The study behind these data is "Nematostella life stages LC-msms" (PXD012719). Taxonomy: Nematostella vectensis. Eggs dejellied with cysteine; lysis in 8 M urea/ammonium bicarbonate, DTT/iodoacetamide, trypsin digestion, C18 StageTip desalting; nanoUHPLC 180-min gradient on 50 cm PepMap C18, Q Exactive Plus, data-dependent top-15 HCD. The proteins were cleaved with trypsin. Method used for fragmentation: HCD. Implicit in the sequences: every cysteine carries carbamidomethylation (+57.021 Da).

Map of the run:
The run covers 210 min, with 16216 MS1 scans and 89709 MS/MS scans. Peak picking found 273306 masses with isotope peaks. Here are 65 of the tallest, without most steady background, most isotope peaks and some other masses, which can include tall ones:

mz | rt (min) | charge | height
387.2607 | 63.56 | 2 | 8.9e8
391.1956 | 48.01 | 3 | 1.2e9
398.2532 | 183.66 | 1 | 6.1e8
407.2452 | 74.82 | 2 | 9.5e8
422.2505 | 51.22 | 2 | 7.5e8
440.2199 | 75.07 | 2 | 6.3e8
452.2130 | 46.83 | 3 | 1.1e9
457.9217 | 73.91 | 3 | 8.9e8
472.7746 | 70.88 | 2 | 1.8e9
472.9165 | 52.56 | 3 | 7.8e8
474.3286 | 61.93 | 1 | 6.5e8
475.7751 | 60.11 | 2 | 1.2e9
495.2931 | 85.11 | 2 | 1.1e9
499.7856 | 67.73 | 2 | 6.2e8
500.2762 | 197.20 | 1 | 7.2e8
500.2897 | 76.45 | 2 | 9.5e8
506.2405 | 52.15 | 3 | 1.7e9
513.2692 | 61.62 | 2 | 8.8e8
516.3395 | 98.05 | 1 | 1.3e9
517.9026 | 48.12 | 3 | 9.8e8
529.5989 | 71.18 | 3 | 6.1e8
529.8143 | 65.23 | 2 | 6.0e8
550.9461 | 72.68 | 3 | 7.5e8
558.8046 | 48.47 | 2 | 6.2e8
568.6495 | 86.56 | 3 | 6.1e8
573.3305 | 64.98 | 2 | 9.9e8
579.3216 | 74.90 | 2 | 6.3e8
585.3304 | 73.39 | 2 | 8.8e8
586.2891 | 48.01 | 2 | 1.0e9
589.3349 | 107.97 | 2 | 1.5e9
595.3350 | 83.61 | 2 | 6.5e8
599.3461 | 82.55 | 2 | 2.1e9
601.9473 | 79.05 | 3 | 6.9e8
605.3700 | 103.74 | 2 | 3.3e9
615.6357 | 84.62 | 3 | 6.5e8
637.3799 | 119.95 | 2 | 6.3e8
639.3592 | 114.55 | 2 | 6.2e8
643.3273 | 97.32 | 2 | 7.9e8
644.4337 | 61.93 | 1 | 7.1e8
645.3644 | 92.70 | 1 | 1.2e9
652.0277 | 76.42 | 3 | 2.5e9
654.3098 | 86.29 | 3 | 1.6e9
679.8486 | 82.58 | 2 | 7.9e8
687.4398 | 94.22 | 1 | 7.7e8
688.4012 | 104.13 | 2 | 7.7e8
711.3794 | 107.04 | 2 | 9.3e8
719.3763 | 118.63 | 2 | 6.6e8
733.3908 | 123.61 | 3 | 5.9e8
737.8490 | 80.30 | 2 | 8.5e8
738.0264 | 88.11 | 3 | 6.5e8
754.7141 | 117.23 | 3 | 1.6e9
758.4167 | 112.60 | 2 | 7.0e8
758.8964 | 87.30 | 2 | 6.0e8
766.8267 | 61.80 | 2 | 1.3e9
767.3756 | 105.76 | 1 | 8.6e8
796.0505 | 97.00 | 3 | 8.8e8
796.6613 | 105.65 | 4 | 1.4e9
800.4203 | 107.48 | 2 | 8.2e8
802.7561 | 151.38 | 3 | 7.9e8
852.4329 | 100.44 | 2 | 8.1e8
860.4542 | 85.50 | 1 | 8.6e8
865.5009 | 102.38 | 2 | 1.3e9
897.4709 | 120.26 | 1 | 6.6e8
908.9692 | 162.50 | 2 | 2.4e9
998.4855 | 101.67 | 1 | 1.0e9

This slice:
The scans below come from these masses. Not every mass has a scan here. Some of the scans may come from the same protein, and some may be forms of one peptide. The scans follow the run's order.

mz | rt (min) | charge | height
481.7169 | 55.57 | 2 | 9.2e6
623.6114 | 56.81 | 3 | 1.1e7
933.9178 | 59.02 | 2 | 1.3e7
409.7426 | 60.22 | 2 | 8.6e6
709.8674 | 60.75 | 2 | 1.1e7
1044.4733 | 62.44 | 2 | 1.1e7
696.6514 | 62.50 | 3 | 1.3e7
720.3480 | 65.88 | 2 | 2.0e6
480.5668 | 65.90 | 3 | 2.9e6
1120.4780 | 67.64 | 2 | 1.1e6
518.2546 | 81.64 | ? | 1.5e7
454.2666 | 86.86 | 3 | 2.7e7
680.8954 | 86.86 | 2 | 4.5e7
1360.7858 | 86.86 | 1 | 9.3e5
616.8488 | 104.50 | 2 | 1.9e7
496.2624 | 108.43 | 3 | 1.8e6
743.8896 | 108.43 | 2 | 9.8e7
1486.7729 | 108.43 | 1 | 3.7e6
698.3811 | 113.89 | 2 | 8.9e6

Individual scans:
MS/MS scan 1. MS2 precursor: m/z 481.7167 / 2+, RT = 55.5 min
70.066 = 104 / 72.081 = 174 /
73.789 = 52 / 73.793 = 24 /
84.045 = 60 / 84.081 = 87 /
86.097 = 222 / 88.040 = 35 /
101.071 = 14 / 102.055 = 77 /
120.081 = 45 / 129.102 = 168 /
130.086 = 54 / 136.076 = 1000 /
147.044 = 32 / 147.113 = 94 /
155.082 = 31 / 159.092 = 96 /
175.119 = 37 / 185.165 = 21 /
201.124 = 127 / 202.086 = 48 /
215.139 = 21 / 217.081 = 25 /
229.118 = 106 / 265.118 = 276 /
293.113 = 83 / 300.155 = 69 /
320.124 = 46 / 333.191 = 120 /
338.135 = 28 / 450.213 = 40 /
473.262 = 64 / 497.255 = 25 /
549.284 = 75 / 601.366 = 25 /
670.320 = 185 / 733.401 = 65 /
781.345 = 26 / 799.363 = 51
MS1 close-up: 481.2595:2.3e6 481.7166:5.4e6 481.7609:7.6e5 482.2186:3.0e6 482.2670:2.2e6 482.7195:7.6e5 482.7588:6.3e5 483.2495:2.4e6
Annotation:
147.113: y1 +K
333.191: y2 +W
670.320: y5 +SSY
799.363: y6 +E
293.113: b2 +YE
129.102: y1-H2O
130.086: y1-NH3
781.345: y6-H2O
265.118: a2
217.081: internal-ES
320.124: internal-SSY-H2O
338.135: internal-SSY
84.045: imm. E-H2O
84.081: imm. K-NH3
102.055: imm. E
136.076: imm. Y
159.092: imm. W
Call: YESSYWK
P(correct): 0.95

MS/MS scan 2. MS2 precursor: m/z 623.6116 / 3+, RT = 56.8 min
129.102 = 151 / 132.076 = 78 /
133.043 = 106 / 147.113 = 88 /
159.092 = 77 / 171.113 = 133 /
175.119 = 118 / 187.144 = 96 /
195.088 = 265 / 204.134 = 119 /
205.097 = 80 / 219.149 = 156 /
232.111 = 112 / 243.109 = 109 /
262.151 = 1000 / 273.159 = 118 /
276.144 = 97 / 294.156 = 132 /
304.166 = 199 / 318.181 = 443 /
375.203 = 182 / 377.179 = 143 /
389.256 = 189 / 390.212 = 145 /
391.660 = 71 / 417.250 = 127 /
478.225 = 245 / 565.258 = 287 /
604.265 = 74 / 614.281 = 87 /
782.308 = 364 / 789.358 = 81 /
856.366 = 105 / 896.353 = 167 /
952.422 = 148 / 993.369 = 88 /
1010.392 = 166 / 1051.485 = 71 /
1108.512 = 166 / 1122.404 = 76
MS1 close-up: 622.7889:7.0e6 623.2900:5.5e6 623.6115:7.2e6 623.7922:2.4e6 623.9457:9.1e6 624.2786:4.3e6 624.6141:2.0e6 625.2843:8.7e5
Annotation:
175.119: y1 +R
262.151: y2 +S
377.179: y3 +D
171.113: b2 +IG
318.181: b3 +F
417.250: b4 +V
389.256: a4
304.166: internal-GFV
375.203: internal-GFVA
133.043: imm. C(cam)
Call: IGFVANQENDCGSPDSR with an M+3 precursor
P(correct): 0.80

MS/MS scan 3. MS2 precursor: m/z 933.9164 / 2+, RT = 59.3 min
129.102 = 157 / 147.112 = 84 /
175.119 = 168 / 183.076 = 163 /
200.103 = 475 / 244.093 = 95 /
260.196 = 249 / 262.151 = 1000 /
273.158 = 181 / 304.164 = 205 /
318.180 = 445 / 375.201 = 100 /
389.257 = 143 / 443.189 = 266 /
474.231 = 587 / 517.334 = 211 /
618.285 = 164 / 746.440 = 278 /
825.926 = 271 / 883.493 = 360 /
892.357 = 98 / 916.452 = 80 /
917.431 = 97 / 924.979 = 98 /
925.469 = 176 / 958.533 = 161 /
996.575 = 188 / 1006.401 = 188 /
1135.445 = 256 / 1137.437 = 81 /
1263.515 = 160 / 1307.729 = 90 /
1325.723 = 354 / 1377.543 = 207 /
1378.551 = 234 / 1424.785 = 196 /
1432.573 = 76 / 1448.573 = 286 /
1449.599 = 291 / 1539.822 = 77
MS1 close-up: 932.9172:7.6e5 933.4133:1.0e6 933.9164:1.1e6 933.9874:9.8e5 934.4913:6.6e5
Annotation:
175.119: y1 +R
262.151: y2 +S
474.231: y4 +PD
618.285: y6 +GS
318.180: b3 +IGF
304.164: internal-GFV
375.201: internal-GFVA
443.189: internal-ANQE
Call: IGFVANQENDCGSPDSR with an M+1 precursor
P(correct): 0.80

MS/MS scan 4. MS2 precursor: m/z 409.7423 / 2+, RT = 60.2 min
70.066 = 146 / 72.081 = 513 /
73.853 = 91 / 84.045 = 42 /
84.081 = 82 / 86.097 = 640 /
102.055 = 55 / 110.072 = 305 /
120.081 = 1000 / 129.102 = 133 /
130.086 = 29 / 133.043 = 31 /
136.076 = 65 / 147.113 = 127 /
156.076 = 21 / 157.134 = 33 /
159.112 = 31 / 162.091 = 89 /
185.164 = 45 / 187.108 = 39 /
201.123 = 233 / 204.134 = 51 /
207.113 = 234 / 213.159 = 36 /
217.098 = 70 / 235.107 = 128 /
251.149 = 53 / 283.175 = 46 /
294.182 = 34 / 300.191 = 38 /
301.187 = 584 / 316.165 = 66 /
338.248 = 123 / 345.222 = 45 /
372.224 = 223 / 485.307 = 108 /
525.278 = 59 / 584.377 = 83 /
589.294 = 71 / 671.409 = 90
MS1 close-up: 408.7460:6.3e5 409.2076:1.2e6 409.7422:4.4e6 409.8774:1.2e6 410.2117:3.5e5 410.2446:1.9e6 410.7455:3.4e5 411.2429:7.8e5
Annotation:
147.113: y1 +K
204.134: y2 +G
301.187: y3 +P
372.224: y4 +A
485.307: y5 +I
584.377: y6 +V
671.409: y7 +S
235.107: b2 +FS
129.102: y1-H2O
130.086: y1-NH3
187.108: y2-NH3
283.175: y3-H2O
217.098: b2-H2O
316.165: b3-H2O
207.113: a2
185.164: internal-VI-CO
213.159: internal-VI
300.191: internal-SVI
70.066: imm. P
72.081: imm. V
84.081: imm. K-NH3
86.097: imm. L/I
120.081: imm. F
Call: FSVIAPGK
P(correct): 0.99

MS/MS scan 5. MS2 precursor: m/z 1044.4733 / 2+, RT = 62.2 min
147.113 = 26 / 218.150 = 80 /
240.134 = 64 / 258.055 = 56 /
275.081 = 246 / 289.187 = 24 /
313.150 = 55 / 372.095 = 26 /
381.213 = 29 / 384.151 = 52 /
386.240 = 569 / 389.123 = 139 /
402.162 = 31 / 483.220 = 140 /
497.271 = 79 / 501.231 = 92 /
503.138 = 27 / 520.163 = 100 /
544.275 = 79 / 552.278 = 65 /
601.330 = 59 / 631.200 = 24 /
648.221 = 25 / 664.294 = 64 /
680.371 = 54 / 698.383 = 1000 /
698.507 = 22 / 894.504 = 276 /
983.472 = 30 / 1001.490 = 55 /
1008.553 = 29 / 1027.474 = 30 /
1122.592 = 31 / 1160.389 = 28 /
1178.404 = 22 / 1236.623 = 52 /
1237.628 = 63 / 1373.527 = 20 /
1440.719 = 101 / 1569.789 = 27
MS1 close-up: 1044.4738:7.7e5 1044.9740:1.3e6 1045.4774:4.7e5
Annotation:
147.113: y1 +K
218.150: y2 +A
289.187: y3 +A
386.240: y4 +P
601.330: y6 +SQ
698.383: y7 +P
894.504: y9 +PV
1008.553: y10 +N
1122.592: y11 +N
1236.623: y12 +N
1440.719: y14 +GF
275.081: b2 +NC
389.123: b3 +N
520.163: b4 +M
648.221: b5 +Q
497.271: y5-NH3
680.371: y7-H2O
258.055: b2-NH3
372.095: b3-NH3
503.138: b4-NH3
631.200: b5-NH3
1373.527: b12-NH3
240.134: internal-PAA
313.150: internal-PSQ
381.213: internal-PVPS
552.278: internal-PSQPAA
1237.628: y12 13C
Call: NCNMQGFNNNPVPSQPAAK
P(correct): 0.99

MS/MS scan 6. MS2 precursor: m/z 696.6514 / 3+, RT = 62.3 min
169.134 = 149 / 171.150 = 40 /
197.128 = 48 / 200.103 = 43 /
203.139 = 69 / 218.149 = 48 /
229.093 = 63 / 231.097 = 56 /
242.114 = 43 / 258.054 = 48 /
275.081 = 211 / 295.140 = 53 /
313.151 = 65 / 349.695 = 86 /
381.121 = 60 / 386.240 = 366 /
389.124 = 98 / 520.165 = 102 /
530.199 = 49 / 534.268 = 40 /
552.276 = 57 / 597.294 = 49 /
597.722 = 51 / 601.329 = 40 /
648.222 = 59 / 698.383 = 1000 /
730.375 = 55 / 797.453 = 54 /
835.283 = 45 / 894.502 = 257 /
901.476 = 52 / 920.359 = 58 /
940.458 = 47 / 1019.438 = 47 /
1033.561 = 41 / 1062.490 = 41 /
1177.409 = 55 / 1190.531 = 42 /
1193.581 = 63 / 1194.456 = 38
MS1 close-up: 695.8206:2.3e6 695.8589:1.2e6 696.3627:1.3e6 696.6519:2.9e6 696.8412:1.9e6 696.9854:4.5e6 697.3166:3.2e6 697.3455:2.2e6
Same neutral mass as scan 5, at another charge and at about the same time. Shared peaks include that scan's b3, b4, b5, y2, y4, y6, y7 and y9.
Annotation:
218.149: y2 +AK
386.240: y4 +PA
601.329: y6 +SQ
698.383: y7 +P
349.695: y7^2+
797.453: y8 +V
894.502: y9 +P
275.081: b2 +NC
389.124: b3 +N
520.165: b4 +M
648.222: b5 +Q
258.054: b2-NH3
835.283: b7-NH3
1177.409: b10-NH3
169.134: internal-PV-CO
197.128: internal-PV
229.093: internal-NN
295.140: internal-PSQ-H2O
313.151: internal-PSQ
552.276: internal-PSQPAA
Call: NCNMQGFNNNPVPSQPAAK
P(correct): 0.99

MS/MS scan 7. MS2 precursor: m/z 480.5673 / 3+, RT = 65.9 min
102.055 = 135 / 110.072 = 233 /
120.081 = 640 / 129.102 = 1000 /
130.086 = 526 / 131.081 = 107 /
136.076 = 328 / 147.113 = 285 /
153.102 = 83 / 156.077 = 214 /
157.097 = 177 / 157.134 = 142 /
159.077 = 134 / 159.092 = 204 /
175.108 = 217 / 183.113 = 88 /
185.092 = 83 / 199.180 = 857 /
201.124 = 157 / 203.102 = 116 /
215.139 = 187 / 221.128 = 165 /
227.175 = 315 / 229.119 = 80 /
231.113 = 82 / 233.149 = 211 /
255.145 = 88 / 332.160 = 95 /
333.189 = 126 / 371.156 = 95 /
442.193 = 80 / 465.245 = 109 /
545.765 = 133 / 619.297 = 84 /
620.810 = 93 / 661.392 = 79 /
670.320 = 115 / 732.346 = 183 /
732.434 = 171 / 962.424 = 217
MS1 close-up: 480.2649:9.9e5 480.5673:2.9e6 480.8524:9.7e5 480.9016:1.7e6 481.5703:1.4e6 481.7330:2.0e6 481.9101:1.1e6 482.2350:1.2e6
Against scan 1, this peptide measures about 477.26 Da heavier. Shared peaks include scan 1's y1, y2 and y5.
Annotation:
147.113: y1 +K
333.189: y2 +W
670.320: y5 +SSY
962.424: y7 +YE
545.765: y8^2+ +K
619.297: y9^2+ +F
203.102: b2 +TT
129.102: y1-H2O
130.086: y1-NH3
185.092: b2-H2O
332.160: b3-H2O
175.108: a2
102.055: imm. E
120.081: imm. F
136.076: imm. Y
159.092: imm. W
Call: TTFKYESSYWK
P(correct): 0.99

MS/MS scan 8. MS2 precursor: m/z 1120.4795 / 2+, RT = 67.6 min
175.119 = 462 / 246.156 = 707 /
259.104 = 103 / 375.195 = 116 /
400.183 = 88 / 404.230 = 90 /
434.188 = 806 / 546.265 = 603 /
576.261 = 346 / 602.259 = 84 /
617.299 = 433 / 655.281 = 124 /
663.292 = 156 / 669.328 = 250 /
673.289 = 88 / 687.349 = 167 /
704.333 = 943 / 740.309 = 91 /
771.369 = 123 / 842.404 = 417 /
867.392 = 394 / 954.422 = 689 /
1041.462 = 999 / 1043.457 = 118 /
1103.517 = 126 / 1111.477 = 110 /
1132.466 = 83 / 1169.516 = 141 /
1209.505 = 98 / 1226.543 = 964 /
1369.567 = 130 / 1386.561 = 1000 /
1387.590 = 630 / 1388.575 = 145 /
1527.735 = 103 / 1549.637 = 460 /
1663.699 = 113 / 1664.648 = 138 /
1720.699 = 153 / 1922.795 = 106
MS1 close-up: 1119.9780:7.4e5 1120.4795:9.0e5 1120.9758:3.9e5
Annotation:
175.119: y1 +R
246.156: y2 +A
546.265: y5 +GNE
617.299: y6 +A
704.333: y7 +S
867.392: y8 +Y
954.422: y9 +S
1041.462: y10 +S
1169.516: y11 +Q
1226.543: y12 +G
1386.561: y13 +C
1549.637: y14 +Y
1663.699: y15 +N
1720.699: y16 +G
375.195: b4
576.261: y11-H2O^2+
1209.505: y12-NH3
673.289: b8-NH3
1111.477: precursor-NH3^2+
259.104: internal-SGN
Call: IGFGGSGNYCGQSSYSAGNEAR with an M+1 precursor
P(correct): 0.99

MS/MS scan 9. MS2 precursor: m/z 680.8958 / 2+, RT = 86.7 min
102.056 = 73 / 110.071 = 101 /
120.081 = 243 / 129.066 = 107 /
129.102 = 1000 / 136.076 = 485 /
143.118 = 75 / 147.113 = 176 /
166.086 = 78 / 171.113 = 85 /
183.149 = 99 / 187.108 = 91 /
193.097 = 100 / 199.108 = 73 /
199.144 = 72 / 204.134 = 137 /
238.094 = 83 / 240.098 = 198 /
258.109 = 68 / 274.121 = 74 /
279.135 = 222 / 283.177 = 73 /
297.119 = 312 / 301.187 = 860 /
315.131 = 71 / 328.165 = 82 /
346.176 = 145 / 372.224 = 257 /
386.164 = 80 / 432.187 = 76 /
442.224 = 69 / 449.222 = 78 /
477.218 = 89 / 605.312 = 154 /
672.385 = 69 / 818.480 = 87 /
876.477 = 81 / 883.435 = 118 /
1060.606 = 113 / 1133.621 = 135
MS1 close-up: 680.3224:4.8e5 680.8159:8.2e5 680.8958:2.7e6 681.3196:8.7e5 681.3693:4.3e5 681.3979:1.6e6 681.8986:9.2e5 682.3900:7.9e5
Against scan 4, this peptide measures about 542.31 Da heavier. Recurring here: that scan's y1, y2, y3 and y4.
Annotation:
147.113: y1 +K
204.134: y2 +G
301.187: y3 +P
372.224: y4 +A
818.480: y8
1133.621: y11 +DSL
876.477: b8
1060.606: b10 +IA
129.102: y1-H2O
187.108: y2-NH3
283.177: y3-H2O
672.385: precursor-NH3^2+
120.081: imm. F
Call: KVDSLFSVIAPGK
P(correct): 0.99

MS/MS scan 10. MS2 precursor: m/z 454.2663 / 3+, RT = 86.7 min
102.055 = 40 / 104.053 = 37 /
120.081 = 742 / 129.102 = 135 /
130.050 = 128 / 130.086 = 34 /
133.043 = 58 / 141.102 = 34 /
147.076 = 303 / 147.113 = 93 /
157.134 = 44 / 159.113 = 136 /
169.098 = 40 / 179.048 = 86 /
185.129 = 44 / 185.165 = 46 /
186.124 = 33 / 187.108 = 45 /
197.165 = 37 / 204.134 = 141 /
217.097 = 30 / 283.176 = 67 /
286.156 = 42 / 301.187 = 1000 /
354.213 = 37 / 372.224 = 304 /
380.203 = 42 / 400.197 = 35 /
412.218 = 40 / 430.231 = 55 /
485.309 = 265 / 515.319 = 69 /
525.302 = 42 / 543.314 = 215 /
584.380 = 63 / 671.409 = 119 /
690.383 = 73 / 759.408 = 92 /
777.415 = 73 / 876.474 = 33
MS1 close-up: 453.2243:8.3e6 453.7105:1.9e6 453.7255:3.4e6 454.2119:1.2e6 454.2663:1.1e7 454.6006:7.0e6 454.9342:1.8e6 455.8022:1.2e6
The same neutral mass as scan 9, at another charge and at about the same time. The peaks in common include that scan's b8, y1, y2, y3 and y4.
Annotation:
147.113: y1 +K
204.134: y2 +G
301.187: y3 +P
372.224: y4 +A
485.309: y5 +I
584.380: y6 +V
671.409: y7 +S
430.231: b4
543.314: b5 +L
690.383: b6 +F
777.415: b7 +S
876.474: b8 +V
129.102: y1-H2O
130.086: y1-NH3
186.124: y2-H2O
187.108: y2-NH3
283.176: y3-H2O
354.213: y4-H2O
412.218: b4-H2O
525.302: b5-H2O
759.408: b7-H2O
380.203: b7-H2O^2+
515.319: a5
141.102: internal-AP-CO
157.134: internal-IA-CO
169.098: internal-AP
185.129: internal-IA
120.081: imm. F
Call: KVDSLFSVIAPGK
P(correct): 0.99

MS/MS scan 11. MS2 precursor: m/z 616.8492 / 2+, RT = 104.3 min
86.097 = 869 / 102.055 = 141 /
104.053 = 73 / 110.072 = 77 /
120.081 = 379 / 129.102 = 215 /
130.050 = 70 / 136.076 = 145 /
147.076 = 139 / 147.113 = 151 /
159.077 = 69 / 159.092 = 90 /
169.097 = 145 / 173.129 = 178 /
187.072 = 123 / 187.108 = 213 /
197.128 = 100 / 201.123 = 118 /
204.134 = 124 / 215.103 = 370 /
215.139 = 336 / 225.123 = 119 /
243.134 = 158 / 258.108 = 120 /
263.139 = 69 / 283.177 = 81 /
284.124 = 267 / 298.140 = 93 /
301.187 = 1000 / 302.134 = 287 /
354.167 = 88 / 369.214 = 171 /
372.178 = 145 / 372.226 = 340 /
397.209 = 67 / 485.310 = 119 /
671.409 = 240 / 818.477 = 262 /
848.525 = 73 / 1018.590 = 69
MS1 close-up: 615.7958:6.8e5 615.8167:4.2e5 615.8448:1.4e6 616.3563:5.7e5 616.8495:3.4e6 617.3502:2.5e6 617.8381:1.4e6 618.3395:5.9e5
Compared with scan 9, the neutral mass is about 128.09 Da lighter. Recurring here: that scan's y1, y2, y3, y4 and y8.
Annotation:
147.113: y1 +K
204.134: y2 +G
301.187: y3 +P
372.226: y4 +A
485.310: y5 +I
671.409: y7 +SV
818.477: y8 +F
1018.590: y10 +SL
215.103: b2 +VD
302.134: b3 +S
129.102: y1-H2O
283.177: y3-H2O
284.124: b3-H2O
397.209: b4-H2O
187.108: a2
169.097: internal-AP
173.129: internal-SL-CO
201.123: internal-SL
86.097: imm. L/I
120.081: imm. F
Call: VDSLFSVIAPGK
P(correct): 0.99

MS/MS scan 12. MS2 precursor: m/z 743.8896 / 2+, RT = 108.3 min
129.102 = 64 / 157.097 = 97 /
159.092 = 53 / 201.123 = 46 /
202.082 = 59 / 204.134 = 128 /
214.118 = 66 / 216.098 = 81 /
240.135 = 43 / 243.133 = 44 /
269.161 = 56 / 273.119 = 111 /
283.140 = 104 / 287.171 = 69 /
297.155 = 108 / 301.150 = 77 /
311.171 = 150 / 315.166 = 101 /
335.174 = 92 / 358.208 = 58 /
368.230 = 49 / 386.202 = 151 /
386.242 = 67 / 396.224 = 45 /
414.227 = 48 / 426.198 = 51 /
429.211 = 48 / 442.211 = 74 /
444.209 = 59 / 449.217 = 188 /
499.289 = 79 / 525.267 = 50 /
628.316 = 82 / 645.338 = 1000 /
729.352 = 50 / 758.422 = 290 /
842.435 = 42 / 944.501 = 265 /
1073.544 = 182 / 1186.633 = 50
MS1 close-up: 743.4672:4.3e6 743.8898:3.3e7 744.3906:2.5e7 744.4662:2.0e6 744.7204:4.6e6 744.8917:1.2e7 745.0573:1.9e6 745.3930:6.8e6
Annotation:
204.134: y2 +GK
335.174: y3 +M
449.217: y4 +N
645.338: y6 +PV
758.422: y7 +L
944.501: y8 +W
1073.544: y9 +E
1186.633: y10 +L
157.097: b2 +VG
214.118: b3 +G
301.150: b4 +S
729.352: b7 +LEW
842.435: b8 +L
628.316: y6-NH3
283.140: b4-H2O
396.224: b5-H2O
525.267: b6-H2O
129.102: a2
201.123: internal-SL
202.082: internal-GGS
243.133: internal-LE
311.171: internal-PVN
315.166: internal-GGSL
429.211: internal-LEW
442.211: internal-PVNM
159.092: imm. W
Call: VGGSLEWLPVNMGK
P(correct): 0.99

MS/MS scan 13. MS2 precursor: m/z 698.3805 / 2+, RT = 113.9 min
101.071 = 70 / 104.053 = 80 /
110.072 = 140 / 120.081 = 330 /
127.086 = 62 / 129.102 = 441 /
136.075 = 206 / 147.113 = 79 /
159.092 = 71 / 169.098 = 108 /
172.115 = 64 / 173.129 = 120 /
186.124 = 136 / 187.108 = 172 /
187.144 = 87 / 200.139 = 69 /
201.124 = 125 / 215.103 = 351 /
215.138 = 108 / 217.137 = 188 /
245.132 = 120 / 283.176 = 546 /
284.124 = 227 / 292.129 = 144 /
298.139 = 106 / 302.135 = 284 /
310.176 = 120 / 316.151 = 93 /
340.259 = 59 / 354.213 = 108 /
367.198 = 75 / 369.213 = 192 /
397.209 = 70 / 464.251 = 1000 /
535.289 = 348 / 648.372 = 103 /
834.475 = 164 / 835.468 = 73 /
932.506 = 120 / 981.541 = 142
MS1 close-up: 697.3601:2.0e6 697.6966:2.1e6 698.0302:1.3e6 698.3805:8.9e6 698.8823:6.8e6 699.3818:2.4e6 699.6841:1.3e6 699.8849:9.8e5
Compared with scan 11, this peptide measures about 163.06 Da heavier. Recurring here: scan 11's b2 and b3. Shifted by that mass: scan 11's y1 to 310.176 (y2 here), y2 to 367.198 (y3 here), y3 to 464.251 (y4 here), y4 to 535.289 (y5 here), y5 to 648.372 (y6 here).
Annotation:
310.176: y2 +KY
367.198: y3 +G
464.251: y4 +P
535.289: y5 +A
648.372: y6 +I
834.475: y8 +SV
981.541: y9 +F
215.103: b2 +VD
302.135: b3 +S
932.506: b9
284.124: b3-H2O
397.209: b4-H2O
187.108: a2
169.098: internal-AP
173.129: internal-SL-CO
186.124: internal-GK
201.124: internal-SL
283.176: internal-PGK
298.139: internal-DSL-H2O
316.151: internal-DSL
354.213: internal-APGK
120.081: imm. F
136.075: imm. Y
Call: VDSLFSVIAPGKY
P(correct): 0.99

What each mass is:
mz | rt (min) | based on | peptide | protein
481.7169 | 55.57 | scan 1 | YESSYWK | Fibrinogen C-terminal domain-containing protein (A7T1U4)
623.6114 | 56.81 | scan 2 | IGFVANQENDCGSPDSR with an M+3 precursor (uncertain) | Fibrinogen C-terminal domain-containing protein (A7T1U4), if the peptide is right
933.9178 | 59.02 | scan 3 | IGFVANQENDCGSPDSR with an M+1 precursor (uncertain) | Fibrinogen C-terminal domain-containing protein (A7T1U4), if the peptide is right
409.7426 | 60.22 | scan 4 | FSVIAPGK | Fibrinogen C-terminal domain-containing protein (A7T1U4)
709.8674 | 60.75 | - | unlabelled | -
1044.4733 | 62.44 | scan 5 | NCNMQGFNNNPVPSQPAAK | Fibrinogen C-terminal domain-containing protein (A7T1U4)
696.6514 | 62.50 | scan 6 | NCNMQGFNNNPVPSQPAAK | Fibrinogen C-terminal domain-containing protein (A7T1U4)
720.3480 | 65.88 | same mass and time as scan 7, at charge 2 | TTFKYESSYWK | Fibrinogen C-terminal domain-containing protein (A7T1U4)
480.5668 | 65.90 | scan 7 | TTFKYESSYWK | Fibrinogen C-terminal domain-containing protein (A7T1U4)
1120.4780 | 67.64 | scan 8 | IGFGGSGNYCGQSSYSAGNEAR with an M+1 precursor | Fibrinogen C-terminal domain-containing protein (A7T1U4)
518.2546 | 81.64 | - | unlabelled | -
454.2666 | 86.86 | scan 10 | KVDSLFSVIAPGK | Fibrinogen C-terminal domain-containing protein (A7T1U4)
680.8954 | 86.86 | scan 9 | KVDSLFSVIAPGK | Fibrinogen C-terminal domain-containing protein (A7T1U4)
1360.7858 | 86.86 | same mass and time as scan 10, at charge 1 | KVDSLFSVIAPGK | Fibrinogen C-terminal domain-containing protein (A7T1U4)
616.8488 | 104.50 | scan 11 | VDSLFSVIAPGK | Fibrinogen C-terminal domain-containing protein (A7T1U4)
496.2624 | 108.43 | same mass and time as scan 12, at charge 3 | VGGSLEWLPVNMGK | Fibrinogen C-terminal domain-containing protein (A7T1U4)
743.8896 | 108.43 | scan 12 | VGGSLEWLPVNMGK | Fibrinogen C-terminal domain-containing protein (A7T1U4)
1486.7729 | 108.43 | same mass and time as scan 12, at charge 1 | VGGSLEWLPVNMGK | Fibrinogen C-terminal domain-containing protein (A7T1U4)
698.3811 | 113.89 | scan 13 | VDSLFSVIAPGKY | Fibrinogen C-terminal domain-containing protein (A7T1U4)

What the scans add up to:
- Scans 1, 4, 5, 6, 7, 8, 9, 10, 11, 12 and 13: 9 peptides of Fibrinogen C-terminal domain-containing protein (NEMVEDRAFT_v1g248548, A7T1U4). These scans cover residues 431-441, 479-506, 528-546 and 566-587 of its 606 residues. Scans 2 and 3 may belong here too.